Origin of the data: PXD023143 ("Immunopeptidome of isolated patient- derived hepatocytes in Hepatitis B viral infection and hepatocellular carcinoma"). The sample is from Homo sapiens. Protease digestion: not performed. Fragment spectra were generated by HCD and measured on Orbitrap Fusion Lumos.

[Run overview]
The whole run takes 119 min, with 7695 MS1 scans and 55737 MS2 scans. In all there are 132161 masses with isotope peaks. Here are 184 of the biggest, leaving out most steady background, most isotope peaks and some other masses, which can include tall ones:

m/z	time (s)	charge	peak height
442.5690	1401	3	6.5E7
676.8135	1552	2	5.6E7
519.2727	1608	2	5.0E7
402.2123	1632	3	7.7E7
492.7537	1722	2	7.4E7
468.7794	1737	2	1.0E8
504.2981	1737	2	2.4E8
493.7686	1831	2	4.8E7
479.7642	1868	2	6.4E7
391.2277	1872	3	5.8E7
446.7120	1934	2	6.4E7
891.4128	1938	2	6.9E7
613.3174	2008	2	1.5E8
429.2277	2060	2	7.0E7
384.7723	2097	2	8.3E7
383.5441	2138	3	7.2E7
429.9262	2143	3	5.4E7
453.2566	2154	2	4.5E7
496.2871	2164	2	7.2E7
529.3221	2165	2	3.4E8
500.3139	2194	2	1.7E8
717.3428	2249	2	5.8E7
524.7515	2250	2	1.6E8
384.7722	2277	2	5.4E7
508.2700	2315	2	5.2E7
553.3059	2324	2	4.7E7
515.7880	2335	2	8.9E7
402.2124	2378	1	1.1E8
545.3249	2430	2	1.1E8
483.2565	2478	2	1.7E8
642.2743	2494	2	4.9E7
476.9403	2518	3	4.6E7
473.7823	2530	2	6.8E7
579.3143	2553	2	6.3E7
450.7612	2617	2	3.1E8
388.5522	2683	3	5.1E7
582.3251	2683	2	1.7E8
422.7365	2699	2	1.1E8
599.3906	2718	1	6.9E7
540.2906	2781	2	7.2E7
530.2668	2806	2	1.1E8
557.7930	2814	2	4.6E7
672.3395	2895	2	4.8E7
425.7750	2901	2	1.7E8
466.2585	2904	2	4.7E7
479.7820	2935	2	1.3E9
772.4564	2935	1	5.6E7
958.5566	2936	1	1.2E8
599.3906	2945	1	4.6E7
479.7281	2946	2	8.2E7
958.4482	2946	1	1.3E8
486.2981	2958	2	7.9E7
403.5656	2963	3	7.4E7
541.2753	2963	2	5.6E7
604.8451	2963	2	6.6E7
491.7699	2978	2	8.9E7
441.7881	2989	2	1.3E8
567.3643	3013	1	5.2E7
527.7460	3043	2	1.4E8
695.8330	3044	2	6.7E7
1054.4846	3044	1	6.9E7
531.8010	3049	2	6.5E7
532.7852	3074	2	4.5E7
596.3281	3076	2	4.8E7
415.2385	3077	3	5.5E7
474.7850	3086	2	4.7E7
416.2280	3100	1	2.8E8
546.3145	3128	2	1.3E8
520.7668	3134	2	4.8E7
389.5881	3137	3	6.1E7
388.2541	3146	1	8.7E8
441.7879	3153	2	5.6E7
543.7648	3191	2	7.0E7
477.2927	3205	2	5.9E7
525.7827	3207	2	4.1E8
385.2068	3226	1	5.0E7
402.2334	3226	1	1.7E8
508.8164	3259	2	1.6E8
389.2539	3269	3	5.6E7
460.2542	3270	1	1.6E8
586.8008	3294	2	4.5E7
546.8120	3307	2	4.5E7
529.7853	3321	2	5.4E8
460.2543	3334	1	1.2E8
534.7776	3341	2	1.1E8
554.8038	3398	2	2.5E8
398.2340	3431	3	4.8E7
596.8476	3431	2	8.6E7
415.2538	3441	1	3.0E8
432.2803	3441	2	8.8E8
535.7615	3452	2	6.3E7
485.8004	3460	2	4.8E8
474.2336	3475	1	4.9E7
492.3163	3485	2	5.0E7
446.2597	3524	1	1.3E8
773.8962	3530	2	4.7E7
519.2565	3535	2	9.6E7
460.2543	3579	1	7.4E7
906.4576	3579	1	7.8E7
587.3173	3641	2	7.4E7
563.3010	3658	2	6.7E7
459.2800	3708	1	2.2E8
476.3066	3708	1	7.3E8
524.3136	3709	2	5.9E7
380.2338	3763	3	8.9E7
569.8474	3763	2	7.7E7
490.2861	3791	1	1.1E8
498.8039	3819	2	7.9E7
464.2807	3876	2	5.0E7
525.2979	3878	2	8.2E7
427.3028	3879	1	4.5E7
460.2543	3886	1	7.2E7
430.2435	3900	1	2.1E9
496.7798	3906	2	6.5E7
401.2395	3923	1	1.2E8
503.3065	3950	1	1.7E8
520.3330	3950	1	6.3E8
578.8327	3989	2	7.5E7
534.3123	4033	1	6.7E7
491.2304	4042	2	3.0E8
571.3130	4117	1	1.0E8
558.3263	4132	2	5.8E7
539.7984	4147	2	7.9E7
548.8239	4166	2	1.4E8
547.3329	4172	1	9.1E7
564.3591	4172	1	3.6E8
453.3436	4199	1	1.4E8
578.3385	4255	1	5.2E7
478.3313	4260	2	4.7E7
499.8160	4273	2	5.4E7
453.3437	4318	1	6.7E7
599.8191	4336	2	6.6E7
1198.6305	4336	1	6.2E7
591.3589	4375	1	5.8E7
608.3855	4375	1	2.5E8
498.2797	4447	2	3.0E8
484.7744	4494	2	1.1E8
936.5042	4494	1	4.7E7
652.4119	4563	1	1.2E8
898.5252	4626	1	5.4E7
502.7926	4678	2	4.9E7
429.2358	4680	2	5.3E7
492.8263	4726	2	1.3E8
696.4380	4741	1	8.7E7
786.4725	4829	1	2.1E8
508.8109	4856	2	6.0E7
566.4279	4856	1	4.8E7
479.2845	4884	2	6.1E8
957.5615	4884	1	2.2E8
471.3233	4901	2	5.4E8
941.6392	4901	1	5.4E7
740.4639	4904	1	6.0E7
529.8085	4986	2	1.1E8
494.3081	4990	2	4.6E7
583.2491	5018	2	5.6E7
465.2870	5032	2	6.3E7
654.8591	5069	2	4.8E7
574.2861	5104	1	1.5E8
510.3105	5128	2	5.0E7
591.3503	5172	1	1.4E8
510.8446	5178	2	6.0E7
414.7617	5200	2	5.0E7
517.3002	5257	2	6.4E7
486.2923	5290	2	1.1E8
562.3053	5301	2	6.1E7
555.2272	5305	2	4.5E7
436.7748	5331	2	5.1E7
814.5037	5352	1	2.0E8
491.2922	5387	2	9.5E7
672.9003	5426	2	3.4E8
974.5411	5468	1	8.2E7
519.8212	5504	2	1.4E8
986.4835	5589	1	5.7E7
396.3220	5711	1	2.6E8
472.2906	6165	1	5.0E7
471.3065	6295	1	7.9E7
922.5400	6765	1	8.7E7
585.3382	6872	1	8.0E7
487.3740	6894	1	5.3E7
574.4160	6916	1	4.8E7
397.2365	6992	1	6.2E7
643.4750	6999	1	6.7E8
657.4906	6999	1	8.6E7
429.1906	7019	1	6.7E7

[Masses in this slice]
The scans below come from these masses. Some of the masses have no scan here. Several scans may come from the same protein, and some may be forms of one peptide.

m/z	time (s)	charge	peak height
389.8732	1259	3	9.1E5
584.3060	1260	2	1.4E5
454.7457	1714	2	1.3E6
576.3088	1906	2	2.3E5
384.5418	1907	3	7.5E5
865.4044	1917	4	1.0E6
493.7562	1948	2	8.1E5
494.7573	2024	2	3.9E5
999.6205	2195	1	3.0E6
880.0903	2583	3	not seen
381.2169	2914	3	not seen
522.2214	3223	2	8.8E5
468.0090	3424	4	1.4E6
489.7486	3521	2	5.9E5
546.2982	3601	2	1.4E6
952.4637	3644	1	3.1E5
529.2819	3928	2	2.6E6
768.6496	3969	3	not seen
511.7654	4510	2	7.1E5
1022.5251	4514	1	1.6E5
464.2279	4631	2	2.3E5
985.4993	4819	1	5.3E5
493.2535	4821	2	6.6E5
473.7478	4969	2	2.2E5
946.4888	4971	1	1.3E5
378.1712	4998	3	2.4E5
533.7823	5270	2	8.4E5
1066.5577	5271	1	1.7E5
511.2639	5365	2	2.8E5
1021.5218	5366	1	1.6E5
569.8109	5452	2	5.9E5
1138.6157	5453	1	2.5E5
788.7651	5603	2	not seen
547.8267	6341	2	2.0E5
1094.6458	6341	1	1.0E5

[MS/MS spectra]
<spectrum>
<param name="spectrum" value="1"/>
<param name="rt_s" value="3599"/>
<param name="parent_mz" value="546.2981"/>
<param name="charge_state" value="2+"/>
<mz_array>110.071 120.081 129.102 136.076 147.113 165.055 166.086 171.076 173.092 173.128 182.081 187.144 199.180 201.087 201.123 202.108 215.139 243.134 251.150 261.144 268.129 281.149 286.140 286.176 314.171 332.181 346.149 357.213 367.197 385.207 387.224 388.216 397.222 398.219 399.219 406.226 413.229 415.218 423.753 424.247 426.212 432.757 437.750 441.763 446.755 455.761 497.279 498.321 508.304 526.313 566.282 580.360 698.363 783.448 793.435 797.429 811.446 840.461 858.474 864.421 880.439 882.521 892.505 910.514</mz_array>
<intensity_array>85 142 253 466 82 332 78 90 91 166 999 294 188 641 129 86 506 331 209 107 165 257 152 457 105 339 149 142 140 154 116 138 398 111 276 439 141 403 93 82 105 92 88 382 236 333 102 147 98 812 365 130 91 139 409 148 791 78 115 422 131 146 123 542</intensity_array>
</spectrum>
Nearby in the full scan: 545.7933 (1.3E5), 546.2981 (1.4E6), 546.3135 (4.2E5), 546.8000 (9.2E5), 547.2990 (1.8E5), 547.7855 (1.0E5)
Proposed sequence: KFHIPSTVY (confidence 99%)
What each peak is:
ion	m/z
y1	182.081
b4	526.313
b7	811.446
b8	910.514
imm Y	136.076
b7²⁺	406.226
b7-H2O	793.435
b7-H2O²⁺	397.222
y5	566.282
b8²⁺	455.761
y2	281.149
b8-H2O²⁺	446.755
HI internal	251.150
TV-CO internal	173.128
PST-H2O internal	268.129
PSTV internal	385.207
PST internal	286.140
a4	498.321
a8	882.521
imm F	120.081
b3	413.229
a7	783.448
TV internal	201.123
b8-H2O	892.505
FHI internal	398.219
b4-H2O	508.304
imm H	110.071

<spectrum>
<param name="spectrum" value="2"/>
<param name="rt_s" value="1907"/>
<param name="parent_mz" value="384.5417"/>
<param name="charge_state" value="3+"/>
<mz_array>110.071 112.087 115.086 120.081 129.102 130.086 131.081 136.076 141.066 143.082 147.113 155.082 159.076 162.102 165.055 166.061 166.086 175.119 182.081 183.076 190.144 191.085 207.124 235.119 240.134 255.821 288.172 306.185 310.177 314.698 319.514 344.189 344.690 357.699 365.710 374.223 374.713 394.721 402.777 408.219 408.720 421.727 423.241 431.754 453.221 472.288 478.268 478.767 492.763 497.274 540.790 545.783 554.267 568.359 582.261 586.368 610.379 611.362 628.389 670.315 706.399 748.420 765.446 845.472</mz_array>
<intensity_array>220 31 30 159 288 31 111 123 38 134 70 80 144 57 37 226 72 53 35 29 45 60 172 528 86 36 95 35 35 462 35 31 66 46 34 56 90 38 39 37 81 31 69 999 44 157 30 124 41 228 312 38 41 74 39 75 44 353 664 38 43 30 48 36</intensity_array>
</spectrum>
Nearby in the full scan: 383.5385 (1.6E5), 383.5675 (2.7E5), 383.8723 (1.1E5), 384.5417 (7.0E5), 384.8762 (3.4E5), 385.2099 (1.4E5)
Proposed sequence: ASMPHPLRSR (confidence 99%)
What each peak is:
ion	m/z
y7²⁺	431.754
y5	628.389
PH internal	235.119
y5²⁺	314.698
y5-NH3	611.362
y9²⁺	540.790
y8²⁺	497.274
imm H	110.071
PH-CO internal	207.124
b2	159.076
a2	131.081
y7³⁺	288.172
y6-NH3²⁺	374.713
y7-NH3²⁺	423.241
y6-H2O²⁺	374.223
y1	175.119
y6	765.446
y5-H2O	610.379
b2-H2O	141.066
y7-NH3	845.472
y5-NH3²⁺	306.185
imm R-NH3	112.087
y6-NH3	748.420

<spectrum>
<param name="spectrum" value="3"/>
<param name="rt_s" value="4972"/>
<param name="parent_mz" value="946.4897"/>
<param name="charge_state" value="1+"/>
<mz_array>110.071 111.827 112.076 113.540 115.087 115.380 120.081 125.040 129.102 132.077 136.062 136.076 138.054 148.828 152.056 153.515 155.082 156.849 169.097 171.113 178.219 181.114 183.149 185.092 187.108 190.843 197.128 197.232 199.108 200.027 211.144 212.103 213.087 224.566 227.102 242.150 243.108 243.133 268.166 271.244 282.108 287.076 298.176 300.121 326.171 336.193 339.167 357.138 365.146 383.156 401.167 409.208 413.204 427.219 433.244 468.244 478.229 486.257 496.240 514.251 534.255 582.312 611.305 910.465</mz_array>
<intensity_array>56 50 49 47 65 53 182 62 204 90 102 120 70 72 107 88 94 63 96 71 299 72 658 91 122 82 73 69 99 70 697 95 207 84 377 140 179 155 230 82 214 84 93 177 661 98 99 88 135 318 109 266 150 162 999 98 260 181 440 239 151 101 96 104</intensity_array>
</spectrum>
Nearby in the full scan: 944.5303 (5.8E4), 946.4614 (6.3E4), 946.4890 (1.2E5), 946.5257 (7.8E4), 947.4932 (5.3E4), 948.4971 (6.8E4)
Proposed sequence: LPDSTPLGF (confidence 98%)
What each peak is:
ion	m/z
y4	433.244
b2	211.144
b3	326.171
a2	183.149
b5-H2O	496.240
b5	514.251
PLG internal	268.166
PDS-H2O internal	282.108
imm F	120.081
a5	486.257
PDS internal	300.121
b4	413.204
PDST internal	401.167
y3	336.193
b6	611.305
a3	298.176

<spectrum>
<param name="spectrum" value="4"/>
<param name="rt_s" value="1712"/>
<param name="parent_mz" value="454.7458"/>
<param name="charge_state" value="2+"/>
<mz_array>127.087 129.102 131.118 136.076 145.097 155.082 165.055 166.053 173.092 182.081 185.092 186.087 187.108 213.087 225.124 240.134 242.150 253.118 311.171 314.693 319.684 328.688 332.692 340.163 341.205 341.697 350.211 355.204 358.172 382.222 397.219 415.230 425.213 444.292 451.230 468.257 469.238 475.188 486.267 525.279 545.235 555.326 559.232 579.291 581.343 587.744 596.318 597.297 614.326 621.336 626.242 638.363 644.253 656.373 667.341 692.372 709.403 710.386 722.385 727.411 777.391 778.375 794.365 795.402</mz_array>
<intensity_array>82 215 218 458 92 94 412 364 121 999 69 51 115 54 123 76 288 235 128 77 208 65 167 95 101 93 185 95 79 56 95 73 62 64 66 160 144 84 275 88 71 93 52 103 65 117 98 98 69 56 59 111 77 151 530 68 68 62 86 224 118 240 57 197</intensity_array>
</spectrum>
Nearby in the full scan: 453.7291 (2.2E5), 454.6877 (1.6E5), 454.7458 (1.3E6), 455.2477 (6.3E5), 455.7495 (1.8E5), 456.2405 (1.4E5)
Proposed sequence: LQKGQTAY (confidence 99%)
What each peak is:
ion	m/z
y1	182.081
y6	667.341
imm Y	136.076
b2	242.150
y7-NH3	778.375
y2	253.118
b7	727.411
b6-H2O²⁺	319.684
y7	795.402
b6	656.373
b2-NH3	225.124
TA internal	173.092
y7-H2O	777.391
b6-H2O	638.363
b7-H2O²⁺	355.204
TA-H2O internal	155.082
b5	555.326
TA-CO internal	145.097
GQTA internal	358.172
KGQT internal	415.230
b7-H2O	709.403
b6²⁺	328.688
b7-NH3	710.386
GQ internal	186.087

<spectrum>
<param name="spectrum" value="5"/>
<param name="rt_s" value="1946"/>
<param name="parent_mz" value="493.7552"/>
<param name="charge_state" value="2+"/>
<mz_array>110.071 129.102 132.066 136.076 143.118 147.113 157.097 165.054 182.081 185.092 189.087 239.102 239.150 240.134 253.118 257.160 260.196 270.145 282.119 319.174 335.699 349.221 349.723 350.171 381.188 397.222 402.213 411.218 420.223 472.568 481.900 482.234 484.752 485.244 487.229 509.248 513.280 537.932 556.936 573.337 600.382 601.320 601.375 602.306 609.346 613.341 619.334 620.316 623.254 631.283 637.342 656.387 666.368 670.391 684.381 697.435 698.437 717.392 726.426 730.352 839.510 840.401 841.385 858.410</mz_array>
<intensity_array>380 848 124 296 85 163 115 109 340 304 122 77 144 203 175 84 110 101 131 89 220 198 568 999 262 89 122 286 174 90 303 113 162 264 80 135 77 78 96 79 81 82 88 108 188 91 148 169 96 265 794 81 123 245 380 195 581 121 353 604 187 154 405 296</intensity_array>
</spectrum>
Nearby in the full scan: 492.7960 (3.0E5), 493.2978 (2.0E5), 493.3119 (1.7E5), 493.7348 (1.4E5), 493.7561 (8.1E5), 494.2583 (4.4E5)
Proposed sequence: KQVGSHPSF (confidence 99%)
What each peak is:
ion	m/z
y3	350.171
VG-CO internal	129.102
b6	637.342
y7	730.352
y8-NH3	841.385
imm H	110.071
PS internal	185.092
y8	858.410
b8²⁺	411.218
y6	631.283
prec-NH3²⁺	485.244
VGSH internal	381.188
b2-NH3	240.134
a6	609.346
y2	253.118
b6-NH3	620.316
prec-H2O²⁺	484.752
y8-H2O	840.401
b6-H2O	619.334
b2-H2O	239.150
GSH internal	282.119
b8-H2O²⁺	402.213
VG internal	157.097
b6²⁺	319.174
b2	257.160
y4	487.229

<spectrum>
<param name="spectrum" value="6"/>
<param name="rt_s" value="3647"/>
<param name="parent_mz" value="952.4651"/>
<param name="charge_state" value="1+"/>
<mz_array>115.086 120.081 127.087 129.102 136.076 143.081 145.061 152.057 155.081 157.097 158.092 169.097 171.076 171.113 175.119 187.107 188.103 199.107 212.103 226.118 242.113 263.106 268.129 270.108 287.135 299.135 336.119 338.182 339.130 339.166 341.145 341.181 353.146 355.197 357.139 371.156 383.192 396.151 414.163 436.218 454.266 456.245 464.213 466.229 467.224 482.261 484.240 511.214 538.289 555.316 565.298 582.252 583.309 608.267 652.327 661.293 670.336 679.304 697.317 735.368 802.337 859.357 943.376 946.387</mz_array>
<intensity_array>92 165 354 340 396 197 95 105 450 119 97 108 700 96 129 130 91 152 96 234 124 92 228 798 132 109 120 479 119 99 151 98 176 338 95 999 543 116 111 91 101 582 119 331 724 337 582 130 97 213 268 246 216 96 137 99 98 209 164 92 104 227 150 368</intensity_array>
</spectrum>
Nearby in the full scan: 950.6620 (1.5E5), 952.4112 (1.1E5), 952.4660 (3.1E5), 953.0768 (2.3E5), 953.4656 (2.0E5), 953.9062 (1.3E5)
Proposed sequence: TPGDIVSTY (confidence 98%)
What each peak is:
ion	m/z
b4	371.156
PGD internal	270.108
a5	456.245
b5	484.240
PGDI internal	383.192
imm Y	136.076
PGDIV internal	482.261
b5-H2O	466.229
b6-H2O	565.298
b6	583.309
a6	555.316
b4-H2O	353.146
b2	199.107
b7-H2O	652.327
b7	670.336
a2	171.113

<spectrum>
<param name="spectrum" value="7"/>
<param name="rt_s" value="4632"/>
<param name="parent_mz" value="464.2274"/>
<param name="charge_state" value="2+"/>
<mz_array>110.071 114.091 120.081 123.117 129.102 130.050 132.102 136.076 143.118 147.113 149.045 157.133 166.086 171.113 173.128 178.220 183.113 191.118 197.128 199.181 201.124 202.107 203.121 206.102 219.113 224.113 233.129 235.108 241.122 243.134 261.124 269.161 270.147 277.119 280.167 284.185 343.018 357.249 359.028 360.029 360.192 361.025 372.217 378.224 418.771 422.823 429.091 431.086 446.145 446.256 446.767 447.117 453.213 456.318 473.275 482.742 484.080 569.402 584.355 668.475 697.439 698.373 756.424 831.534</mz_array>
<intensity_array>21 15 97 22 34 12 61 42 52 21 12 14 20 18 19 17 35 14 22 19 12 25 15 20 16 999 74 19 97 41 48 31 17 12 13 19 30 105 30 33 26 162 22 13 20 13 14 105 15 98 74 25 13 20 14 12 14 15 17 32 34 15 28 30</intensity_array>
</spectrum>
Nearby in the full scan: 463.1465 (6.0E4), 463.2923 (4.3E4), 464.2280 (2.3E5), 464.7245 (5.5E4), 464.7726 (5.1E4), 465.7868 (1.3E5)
Proposed sequence: not identified

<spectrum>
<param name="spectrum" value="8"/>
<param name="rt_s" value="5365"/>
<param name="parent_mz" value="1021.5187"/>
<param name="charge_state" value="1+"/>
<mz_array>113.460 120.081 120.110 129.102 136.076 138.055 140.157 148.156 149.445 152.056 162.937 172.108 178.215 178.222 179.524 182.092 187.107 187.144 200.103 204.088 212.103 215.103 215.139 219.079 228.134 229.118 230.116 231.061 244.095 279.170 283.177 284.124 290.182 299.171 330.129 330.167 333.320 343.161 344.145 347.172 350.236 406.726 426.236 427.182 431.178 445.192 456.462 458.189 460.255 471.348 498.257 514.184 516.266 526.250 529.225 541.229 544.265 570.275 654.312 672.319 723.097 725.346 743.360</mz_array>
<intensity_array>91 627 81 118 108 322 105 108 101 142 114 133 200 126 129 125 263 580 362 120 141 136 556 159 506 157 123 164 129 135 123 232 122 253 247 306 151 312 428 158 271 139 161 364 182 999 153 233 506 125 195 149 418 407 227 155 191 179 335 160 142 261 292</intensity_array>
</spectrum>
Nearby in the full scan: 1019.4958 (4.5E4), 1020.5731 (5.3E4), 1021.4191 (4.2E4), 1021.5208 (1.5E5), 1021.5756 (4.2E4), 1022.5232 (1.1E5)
Proposed sequence: TLDDVQAFL (confidence 99%)
What each peak is:
ion	m/z
b4	445.192
imm F	120.081
a2	187.144
b2	215.139
y4-H2O	460.255
LDD internal	344.145
a5	516.266
b5-H2O	526.250
b4-H2O	427.182
b6-H2O	654.312
DVQ internal	343.161
b3	330.167
b7	743.360
b7-H2O	725.346
VQA internal	299.171
DDV internal	330.129
DDVQ internal	458.189
b5	544.265
b6	672.319
QAF internal	347.172
y2	279.170

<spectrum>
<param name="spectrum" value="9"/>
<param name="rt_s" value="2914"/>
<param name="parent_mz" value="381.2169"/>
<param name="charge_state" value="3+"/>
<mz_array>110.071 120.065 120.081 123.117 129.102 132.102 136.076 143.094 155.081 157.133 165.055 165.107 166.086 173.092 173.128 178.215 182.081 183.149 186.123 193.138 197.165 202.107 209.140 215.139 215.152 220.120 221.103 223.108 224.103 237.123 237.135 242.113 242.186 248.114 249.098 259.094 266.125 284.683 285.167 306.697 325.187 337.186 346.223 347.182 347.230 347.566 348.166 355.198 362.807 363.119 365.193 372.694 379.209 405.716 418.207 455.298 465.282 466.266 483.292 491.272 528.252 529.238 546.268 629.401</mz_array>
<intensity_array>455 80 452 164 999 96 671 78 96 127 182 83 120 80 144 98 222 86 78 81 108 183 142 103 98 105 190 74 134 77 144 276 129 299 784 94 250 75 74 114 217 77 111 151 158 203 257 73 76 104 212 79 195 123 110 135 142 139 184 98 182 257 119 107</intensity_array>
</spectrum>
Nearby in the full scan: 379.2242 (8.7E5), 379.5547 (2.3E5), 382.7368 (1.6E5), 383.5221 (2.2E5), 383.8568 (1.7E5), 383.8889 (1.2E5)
Proposed sequence: KLPGSIQHVY (confidence 99%)
What each peak is:
ion	m/z
imm Y	136.076
imm H	110.071
PGS internal	242.113
y4-NH3	529.238
y1	182.081
QHV internal	365.193
IQH internal	379.209
b5	483.292
y4-H2O	528.252
b5-H2O	465.282
b5-NH3	466.266
a5	455.298
PGS-H2O internal	224.103
b2	242.186
y4	546.268
y3	418.207
LPGS internal	355.198

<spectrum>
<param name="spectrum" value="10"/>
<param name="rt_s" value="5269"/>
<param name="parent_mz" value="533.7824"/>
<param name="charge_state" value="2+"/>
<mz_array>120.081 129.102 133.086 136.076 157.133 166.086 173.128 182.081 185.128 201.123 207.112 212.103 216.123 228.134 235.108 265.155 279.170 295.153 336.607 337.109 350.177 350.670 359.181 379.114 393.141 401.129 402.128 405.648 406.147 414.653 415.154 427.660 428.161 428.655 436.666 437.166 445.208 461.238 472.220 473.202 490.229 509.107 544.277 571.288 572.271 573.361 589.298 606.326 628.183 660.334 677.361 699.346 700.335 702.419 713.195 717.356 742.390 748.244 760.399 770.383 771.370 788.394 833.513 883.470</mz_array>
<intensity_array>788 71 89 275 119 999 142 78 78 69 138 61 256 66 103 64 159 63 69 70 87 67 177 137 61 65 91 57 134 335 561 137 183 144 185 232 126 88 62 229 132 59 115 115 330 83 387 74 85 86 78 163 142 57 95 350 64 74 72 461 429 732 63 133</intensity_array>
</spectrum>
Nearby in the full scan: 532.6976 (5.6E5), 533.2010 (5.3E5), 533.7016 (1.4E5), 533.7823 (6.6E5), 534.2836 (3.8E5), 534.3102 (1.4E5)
Proposed sequence: QPTYVQALF (confidence 99%)
What each peak is:
ion	m/z
y1	166.086
imm F	120.081
b7	788.394
b7-H2O	770.383
b7-NH3	771.370
b5	589.298
b6	717.356
b5-NH3	572.271
imm Y	136.076
b4-NH3	473.202
b6-H2O	699.346
y2	279.170
b6-NH3	700.335
b8-H2O	883.470
b4	490.229
AL-CO internal	157.133
b5-H2O	571.288
y4-NH3	461.238
PTYVQA internal	660.334
AL internal	185.128
a7	760.399
VQ internal	228.134
b4-H2O	472.220

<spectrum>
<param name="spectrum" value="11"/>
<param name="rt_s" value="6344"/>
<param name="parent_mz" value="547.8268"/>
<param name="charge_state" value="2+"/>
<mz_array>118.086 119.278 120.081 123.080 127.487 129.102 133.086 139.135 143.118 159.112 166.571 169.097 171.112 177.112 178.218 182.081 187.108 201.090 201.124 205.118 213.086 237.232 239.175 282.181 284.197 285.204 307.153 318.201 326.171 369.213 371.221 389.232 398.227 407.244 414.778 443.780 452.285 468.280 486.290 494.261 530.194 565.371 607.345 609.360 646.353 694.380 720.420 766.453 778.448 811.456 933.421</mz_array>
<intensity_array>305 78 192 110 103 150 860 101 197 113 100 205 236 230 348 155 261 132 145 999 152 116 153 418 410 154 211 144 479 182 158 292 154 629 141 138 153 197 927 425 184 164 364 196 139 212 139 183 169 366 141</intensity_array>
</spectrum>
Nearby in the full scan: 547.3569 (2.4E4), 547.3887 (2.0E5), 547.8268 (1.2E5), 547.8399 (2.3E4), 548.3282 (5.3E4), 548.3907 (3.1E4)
Proposed sequence: GLIPDIPALSV (confidence 99%)
What each peak is:
ion	m/z
y2	205.118
y5	486.290
IPD internal	326.171
PDIPA internal	494.261
IPA internal	282.181
b3	284.197
y8	811.456
PDIPAL internal	607.345
y1	118.086
y2-H2O	187.108
b2	171.112
a2	143.118
y5-H2O	468.280
b6	609.360
PALS internal	369.213
y3	318.201

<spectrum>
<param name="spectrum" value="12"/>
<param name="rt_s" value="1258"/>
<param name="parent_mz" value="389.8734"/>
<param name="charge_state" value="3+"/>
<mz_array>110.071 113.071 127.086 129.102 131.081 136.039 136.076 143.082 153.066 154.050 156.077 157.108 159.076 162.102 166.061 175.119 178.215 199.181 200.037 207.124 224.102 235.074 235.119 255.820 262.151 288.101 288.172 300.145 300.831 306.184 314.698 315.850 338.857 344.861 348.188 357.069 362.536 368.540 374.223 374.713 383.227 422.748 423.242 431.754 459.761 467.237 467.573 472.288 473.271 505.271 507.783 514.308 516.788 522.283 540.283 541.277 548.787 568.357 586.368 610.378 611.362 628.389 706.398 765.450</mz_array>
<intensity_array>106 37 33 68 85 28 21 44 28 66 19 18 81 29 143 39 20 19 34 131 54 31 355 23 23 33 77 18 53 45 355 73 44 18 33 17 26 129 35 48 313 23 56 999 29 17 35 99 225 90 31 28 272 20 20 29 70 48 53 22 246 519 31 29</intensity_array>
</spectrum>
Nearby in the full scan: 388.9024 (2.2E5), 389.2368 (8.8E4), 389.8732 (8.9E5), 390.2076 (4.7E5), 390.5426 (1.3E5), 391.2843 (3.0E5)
Relative to scan 2, the neutral mass is about 16.00 Da heavier. Shared peaks include that scan's b2, y1, y5, y5²⁺, y6, y7²⁺ and y7³⁺. Moved by the same mass, divided by the ion's charge: scan 2's y8²⁺ to 505.271, y9²⁺ to 548.787.
Proposed sequence: ASM[Oxidation]PHPLRSR (confidence 99%)
What each peak is:
ion	m/z
y7²⁺	431.754
y5	628.389
PH internal	235.119
y5²⁺	314.698
y6²⁺	383.227
y9-CH4SO²⁺	516.788
y5-NH3	611.362
y8-CH4SO²⁺	473.271
PH-CO internal	207.124
prec-CH4SO³⁺	368.540
imm H	110.071
y8²⁺	505.271
a2	131.081
b2	159.076
y7³⁺	288.172
y9²⁺	548.787
y7-NH3²⁺	423.242
y6-NH3²⁺	374.713
y5-NH3²⁺	306.184
y1	175.119
y6-H2O²⁺	374.223
b3-H2O	288.101
SM[Oxidation] internal	235.074
y6	765.450
y4-NH3	514.308
y7-H2O²⁺	422.748
y2	262.151
y5-H2O	610.378
y1-H2O	157.108

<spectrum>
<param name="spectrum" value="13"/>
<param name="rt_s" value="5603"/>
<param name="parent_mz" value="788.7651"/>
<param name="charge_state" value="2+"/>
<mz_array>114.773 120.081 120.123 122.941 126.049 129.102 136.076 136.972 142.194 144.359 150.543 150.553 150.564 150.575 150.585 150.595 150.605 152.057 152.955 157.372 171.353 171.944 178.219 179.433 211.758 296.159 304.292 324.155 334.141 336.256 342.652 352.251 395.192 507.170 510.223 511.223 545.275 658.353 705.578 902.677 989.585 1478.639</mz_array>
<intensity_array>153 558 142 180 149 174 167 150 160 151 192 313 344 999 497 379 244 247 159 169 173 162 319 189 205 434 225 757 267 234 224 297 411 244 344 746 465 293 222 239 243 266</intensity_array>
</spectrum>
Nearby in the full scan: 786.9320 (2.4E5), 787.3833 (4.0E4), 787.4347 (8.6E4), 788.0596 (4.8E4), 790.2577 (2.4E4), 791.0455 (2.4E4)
Proposed sequence: no peptide assigned

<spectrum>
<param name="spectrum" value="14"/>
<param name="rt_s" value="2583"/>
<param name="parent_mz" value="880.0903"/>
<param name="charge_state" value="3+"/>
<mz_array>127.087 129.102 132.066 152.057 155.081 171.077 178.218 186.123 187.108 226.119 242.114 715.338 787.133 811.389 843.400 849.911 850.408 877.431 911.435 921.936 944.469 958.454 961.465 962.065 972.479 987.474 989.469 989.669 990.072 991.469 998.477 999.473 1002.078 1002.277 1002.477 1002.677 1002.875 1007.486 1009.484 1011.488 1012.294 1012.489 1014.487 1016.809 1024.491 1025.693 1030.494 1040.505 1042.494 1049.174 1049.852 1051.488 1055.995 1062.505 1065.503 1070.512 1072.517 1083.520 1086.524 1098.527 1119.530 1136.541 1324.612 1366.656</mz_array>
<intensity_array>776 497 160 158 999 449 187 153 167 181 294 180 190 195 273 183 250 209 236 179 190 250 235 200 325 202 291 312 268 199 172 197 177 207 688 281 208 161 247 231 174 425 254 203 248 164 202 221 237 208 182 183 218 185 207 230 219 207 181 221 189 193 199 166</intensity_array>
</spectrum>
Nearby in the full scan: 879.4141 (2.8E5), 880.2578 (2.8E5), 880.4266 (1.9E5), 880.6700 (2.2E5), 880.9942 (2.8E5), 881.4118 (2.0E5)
Proposed sequence: unknown

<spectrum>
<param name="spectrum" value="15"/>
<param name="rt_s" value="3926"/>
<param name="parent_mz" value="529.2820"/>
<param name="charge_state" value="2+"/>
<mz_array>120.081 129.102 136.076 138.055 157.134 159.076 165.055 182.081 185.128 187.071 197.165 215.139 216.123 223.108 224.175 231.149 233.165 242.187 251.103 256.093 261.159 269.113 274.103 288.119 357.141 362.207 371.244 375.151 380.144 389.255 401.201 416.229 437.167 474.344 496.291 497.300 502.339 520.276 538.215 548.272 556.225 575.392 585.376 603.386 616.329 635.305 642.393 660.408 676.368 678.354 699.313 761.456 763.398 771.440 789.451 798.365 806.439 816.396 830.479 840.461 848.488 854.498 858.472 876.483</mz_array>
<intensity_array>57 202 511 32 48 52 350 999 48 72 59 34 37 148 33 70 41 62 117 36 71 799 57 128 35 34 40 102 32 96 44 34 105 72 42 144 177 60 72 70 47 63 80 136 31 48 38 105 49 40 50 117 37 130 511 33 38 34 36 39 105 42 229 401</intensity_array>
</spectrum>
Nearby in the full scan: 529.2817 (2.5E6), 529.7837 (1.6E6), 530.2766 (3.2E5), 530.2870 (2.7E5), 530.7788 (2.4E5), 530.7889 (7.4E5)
Proposed sequence: KLFLTGESY (confidence 99%)
What each peak is:
ion	m/z
y1	182.081
y2	269.113
imm Y	136.076
b7	789.451
b8	876.483
b8-H2O	858.472
b4	502.339
b5	603.386
b7-H2O	771.440
TGE internal	288.119
y2-H2O	251.103
a7	761.456
b6	660.408
a8	848.488
y4-H2O	437.167
TGES internal	375.151
b3	389.255
b5-H2O	585.376
GE internal	187.071
y5-H2O	538.215
a4	474.344
LF internal	261.159
a5	575.392
b2	242.187
prec-H2O²⁺	520.276
GES internal	274.103
imm F	120.081
TG internal	159.076
y5	556.225
LTGE internal	401.201
LF-CO internal	233.165
b3-H2O	371.244
b6-H2O	642.393
GES-H2O internal	256.093
LT internal	215.139
FLT internal	362.207
b2-H2O	224.175
y7-H2O	798.365
y3-H2O	380.144

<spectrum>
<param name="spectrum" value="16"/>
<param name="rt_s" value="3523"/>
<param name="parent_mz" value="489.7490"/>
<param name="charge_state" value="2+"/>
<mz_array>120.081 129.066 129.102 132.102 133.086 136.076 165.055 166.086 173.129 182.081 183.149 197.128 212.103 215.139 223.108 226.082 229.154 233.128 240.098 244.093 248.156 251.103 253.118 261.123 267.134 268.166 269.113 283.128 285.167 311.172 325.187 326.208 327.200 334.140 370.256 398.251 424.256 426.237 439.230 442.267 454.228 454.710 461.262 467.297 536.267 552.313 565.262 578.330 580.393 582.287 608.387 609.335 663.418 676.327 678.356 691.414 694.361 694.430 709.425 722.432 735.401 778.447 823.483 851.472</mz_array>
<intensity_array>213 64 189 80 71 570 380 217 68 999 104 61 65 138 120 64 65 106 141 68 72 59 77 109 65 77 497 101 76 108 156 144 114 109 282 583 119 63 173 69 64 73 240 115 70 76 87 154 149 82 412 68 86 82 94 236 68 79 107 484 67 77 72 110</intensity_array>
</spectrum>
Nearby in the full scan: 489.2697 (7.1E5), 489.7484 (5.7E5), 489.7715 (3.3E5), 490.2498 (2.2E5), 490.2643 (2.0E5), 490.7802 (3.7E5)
Proposed sequence: NPVQLGSTY (confidence 99%)
What each peak is:
ion	m/z
y1	182.081
imm Y	136.076
b4	439.230
PVQ internal	325.187
b3	311.172
y2	283.128
b7-H2O	678.356
b5	552.313
b6	609.335
b2	212.103

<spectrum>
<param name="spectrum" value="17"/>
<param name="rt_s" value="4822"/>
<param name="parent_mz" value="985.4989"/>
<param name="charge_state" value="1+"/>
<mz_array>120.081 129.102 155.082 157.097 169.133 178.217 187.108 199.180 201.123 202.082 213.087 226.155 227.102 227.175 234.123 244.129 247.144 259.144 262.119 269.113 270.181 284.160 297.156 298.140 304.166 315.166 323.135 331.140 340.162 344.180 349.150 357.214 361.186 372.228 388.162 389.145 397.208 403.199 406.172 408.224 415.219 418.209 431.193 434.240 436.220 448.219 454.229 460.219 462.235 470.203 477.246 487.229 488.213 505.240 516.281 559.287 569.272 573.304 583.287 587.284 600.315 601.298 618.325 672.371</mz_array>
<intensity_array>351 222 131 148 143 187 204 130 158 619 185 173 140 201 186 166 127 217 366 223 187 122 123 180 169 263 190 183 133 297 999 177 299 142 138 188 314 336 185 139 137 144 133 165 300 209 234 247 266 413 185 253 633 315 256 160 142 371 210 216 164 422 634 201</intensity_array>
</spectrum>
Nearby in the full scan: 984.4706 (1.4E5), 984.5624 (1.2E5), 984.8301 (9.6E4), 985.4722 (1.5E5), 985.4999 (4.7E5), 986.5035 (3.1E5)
Proposed sequence: GVISNFVSY (confidence 98%)
What each peak is:
ion	m/z
b6	618.325
b6-NH3	601.298
imm F	120.081
b5-NH3	454.229
y2	269.113
a2	129.102
b3	270.181
b4	357.214
b6-H2O	600.315
b2	157.097

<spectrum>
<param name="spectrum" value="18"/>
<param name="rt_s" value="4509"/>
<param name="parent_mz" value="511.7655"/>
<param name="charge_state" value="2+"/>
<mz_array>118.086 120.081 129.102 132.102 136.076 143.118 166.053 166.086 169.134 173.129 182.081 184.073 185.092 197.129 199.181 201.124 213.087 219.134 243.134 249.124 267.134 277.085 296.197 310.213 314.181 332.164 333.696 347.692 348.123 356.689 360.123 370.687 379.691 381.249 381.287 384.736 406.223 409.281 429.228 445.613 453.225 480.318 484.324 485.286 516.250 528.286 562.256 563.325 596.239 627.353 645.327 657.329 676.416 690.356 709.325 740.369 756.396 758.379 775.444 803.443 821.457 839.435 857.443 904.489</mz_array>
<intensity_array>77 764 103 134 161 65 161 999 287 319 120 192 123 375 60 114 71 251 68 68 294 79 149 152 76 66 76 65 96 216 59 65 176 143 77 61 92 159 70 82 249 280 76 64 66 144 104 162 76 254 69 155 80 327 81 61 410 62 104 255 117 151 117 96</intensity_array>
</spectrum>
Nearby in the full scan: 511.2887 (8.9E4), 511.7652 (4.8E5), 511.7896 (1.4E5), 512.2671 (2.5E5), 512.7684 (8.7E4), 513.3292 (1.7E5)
Proposed sequence: VPVIAM[Oxidation]ETF (confidence 95%)
What each peak is:
ion	m/z
y1	166.086
imm F	120.081
b7	756.396
b2	197.129
y2	267.134
a2	169.134
b5	480.318
b6	627.353
b4	409.281
PVIAM[Oxidation]E internal	657.329
PVI internal	310.213
b8-H2O	839.435
b3	296.197
PVIAM[Oxidation] internal	528.286
PVIA internal	381.249
b8	857.443
AM[Oxidation]E internal	348.123
y6-H2O	709.325
M[Oxidation]E internal	277.085
a4	381.287
y5-H2O	596.239
y2-H2O	249.124
IAM[Oxidation] internal	332.164

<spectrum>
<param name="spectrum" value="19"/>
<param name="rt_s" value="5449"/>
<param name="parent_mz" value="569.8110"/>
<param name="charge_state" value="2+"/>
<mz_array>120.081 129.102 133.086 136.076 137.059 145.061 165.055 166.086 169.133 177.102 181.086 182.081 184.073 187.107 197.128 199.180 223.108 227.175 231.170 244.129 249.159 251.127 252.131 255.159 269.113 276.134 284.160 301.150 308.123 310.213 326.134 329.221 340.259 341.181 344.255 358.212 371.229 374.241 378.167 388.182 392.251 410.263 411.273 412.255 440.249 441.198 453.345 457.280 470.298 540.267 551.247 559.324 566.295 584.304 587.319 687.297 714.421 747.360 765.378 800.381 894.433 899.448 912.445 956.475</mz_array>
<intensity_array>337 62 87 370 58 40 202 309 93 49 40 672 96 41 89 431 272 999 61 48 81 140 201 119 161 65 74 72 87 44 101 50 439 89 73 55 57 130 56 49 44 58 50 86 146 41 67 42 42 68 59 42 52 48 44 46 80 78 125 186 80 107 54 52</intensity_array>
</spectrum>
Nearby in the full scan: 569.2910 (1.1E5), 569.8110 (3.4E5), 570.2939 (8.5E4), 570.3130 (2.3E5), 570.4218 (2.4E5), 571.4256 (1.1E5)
Proposed sequence: ILFPVSGVGSY (confidence 99%)
What each peak is:
ion	m/z
b2	227.175
y1	182.081
a2	199.180
imm Y	136.076
imm F	120.081
y2	269.113
PVSGV internal	440.249
b3	374.241
y8	765.378
y3	326.134
PV-CO internal	169.133
PV internal	197.128
PVSG internal	341.181
y3-H2O	308.123
b7	714.421
y9-H2O	894.433
y8-H2O	747.360
PVS internal	284.160
SGVG internal	301.150
y6-H2O	551.247
LFP internal	358.212
y9	912.445
VSG internal	244.129
LFPV internal	457.280
VS internal	187.107
SG internal	145.061

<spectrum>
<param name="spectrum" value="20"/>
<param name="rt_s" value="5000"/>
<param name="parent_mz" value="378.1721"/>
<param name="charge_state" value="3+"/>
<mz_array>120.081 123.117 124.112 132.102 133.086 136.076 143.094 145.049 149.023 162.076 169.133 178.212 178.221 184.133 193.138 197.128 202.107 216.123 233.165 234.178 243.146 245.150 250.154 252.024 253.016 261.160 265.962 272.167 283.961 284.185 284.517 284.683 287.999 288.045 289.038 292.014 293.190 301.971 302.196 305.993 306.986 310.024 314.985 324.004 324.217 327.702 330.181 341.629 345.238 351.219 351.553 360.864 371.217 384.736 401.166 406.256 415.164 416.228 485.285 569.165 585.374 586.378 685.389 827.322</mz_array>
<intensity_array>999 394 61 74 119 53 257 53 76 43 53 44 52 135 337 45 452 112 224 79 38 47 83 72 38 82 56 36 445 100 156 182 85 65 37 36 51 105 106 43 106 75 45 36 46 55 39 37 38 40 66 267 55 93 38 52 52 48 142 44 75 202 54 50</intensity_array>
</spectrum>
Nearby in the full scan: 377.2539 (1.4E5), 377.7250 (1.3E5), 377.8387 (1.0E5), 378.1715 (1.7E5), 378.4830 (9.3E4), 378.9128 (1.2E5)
Proposed sequence: no reliable match

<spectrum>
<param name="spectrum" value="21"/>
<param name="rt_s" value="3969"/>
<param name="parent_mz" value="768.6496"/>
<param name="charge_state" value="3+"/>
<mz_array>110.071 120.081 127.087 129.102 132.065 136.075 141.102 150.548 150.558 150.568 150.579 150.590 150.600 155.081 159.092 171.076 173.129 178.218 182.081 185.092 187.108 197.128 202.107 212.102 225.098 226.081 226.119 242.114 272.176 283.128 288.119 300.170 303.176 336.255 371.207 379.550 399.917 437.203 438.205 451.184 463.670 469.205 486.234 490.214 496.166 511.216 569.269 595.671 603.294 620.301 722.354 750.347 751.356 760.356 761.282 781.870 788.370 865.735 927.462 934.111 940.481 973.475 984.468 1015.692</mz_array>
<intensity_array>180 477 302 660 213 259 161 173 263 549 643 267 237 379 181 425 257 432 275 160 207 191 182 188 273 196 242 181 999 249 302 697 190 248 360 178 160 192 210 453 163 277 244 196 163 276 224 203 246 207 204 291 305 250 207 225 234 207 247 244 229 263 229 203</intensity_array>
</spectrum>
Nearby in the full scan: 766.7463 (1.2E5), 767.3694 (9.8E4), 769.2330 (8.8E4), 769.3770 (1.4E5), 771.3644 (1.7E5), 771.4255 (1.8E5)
Proposed sequence: unassigned

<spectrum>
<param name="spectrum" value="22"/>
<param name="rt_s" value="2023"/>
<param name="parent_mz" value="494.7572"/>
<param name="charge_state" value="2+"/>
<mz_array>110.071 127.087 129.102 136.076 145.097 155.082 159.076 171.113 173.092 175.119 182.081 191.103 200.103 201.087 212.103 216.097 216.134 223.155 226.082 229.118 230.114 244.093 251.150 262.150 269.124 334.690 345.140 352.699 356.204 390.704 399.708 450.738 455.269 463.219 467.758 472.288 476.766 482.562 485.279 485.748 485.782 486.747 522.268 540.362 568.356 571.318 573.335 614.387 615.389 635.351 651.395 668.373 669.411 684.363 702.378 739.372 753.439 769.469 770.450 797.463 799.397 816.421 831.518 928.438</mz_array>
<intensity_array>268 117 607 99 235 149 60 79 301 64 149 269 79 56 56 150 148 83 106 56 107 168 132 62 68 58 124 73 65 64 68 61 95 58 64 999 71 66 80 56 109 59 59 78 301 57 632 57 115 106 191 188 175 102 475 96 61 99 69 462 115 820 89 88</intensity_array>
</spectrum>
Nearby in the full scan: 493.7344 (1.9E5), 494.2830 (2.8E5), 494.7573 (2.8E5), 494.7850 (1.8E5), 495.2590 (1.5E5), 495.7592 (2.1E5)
Proposed sequence: ATNETPLSR (confidence 99%)
What each peak is:
ion	m/z
y4	472.288
y7	816.421
y5	573.335
y6	702.378
b2	173.092
a2	145.097
NE internal	244.093
TN internal	216.097
b2-H2O	155.082
TNE internal	345.140
y7-NH3	799.397
NE-H2O internal	226.082
y6-H2O	684.363
b3-H2O	269.124
y7-H2O²⁺	399.708
y1	175.119
y2	262.150
prec-H2O²⁺	485.748

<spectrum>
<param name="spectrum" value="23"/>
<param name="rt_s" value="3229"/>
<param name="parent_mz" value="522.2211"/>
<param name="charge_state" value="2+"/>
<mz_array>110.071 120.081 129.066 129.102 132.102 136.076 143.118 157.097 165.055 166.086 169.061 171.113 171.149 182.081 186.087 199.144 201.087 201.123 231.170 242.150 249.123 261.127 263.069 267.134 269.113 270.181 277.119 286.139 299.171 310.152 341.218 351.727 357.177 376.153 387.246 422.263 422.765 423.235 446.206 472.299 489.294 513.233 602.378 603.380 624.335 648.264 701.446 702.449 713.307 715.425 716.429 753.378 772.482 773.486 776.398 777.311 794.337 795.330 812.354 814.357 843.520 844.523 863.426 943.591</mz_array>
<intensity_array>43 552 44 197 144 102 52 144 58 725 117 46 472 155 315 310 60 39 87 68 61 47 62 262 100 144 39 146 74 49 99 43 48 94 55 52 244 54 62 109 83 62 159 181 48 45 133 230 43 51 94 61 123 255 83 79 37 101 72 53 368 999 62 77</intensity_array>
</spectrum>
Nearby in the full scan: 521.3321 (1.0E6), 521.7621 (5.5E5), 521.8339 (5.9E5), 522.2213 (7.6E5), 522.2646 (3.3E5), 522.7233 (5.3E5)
Proposed sequence: GQIM[Oxidation]DSETF (confidence 99%)
What each peak is:
ion	m/z
y1	166.086
imm F	120.081
b2	186.087
y2	267.134
b2-NH3	169.061
IM[Oxidation]D internal	376.153
b7	777.311
b3	299.171
b4	446.206
y2-H2O	249.123
b8-CH4SO	814.357
b6	648.264
b7-CH4SO	713.307
Looks chimeric with: VVAAVIWRK, 2+, precursor 521.33. Ions: b2 199.144, b3 270.181, b4 341.218, y3 489.294, y4 602.378, y5 701.446, y6 772.482, y7 843.520

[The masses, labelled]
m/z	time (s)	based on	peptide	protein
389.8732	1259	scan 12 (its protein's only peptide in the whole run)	ASM[Oxidation]PHPLRSR	SHROOM4 (rests on one peptide)
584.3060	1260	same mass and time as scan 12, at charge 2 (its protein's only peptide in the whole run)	ASM[Oxidation]PHPLRSR	SHROOM4 (rests on one peptide)
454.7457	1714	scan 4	LQKGQTAY	ZMYM2 (or a close relative)
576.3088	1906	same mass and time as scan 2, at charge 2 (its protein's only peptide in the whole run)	ASMPHPLRSR	SHROOM4 (rests on one peptide)
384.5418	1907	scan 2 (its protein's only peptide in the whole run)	ASMPHPLRSR	SHROOM4 (rests on one peptide)
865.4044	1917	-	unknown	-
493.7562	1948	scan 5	KQVGSHPSF	ZMYM2
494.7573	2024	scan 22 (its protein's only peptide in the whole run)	ATNETPLSR	ARMC5 (rests on one peptide)
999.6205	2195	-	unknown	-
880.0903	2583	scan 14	unknown	-
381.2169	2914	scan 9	KLPGSIQHVY	TBC1D22A
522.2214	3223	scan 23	GQIM[Oxidation]DSETF	ZMPSTE24
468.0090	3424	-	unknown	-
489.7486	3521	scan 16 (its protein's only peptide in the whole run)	NPVQLGSTY	CLEC12A (rests on one peptide)
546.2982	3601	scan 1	KFHIPSTVY	LILRB5
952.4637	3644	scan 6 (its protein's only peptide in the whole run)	TPGDIVSTY	BRD7 (rests on one peptide)
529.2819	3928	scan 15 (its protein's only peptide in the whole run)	KLFLTGESY	CTSA (rests on one peptide)
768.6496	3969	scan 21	unknown	-
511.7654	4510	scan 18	VPVIAM[Oxidation]ETF	SDS
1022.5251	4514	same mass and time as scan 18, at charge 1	VPVIAM[Oxidation]ETF	SDS
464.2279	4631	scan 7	unknown	-
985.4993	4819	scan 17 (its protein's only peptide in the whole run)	GVISNFVSY	PARL (rests on one peptide)
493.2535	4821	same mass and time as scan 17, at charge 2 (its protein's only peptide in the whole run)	GVISNFVSY	PARL (rests on one peptide)
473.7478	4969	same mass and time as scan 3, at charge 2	LPDSTPLGF	NES
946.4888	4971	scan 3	LPDSTPLGF	NES
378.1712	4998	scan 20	unknown	-
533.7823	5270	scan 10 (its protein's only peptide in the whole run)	QPTYVQALF	GRB2 (rests on one peptide)
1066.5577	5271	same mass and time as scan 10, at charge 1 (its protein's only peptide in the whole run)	QPTYVQALF	GRB2 (rests on one peptide)
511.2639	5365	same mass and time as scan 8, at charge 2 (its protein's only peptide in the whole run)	TLDDVQAFL	MOCOS (rests on one peptide)
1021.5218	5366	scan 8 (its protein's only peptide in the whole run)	TLDDVQAFL	MOCOS (rests on one peptide)
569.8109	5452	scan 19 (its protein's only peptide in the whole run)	ILFPVSGVGSY	SNX29 (rests on one peptide)
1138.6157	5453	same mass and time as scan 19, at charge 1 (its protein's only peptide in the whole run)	ILFPVSGVGSY	SNX29 (rests on one peptide)
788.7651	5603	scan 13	unknown	-
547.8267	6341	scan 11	GLIPDIPALSV	LILRB5
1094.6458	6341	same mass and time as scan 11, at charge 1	GLIPDIPALSV	LILRB5

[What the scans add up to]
- Scans 1 and 11: 2 peptides of Leukocyte immunoglobulin-like receptor subfamily B member 5 (LILRB5, O75023). These scans cover residues 82-90 and 318-328 of its 590 residues.
- Scans 4 and 5: 2 peptides of Zinc finger MYM-type protein 2 (ZMYM2, Q9UBW7). These scans cover residues 338-345 and 503-511 of its 1377 residues. 1 of the peptides could also come from a close relative.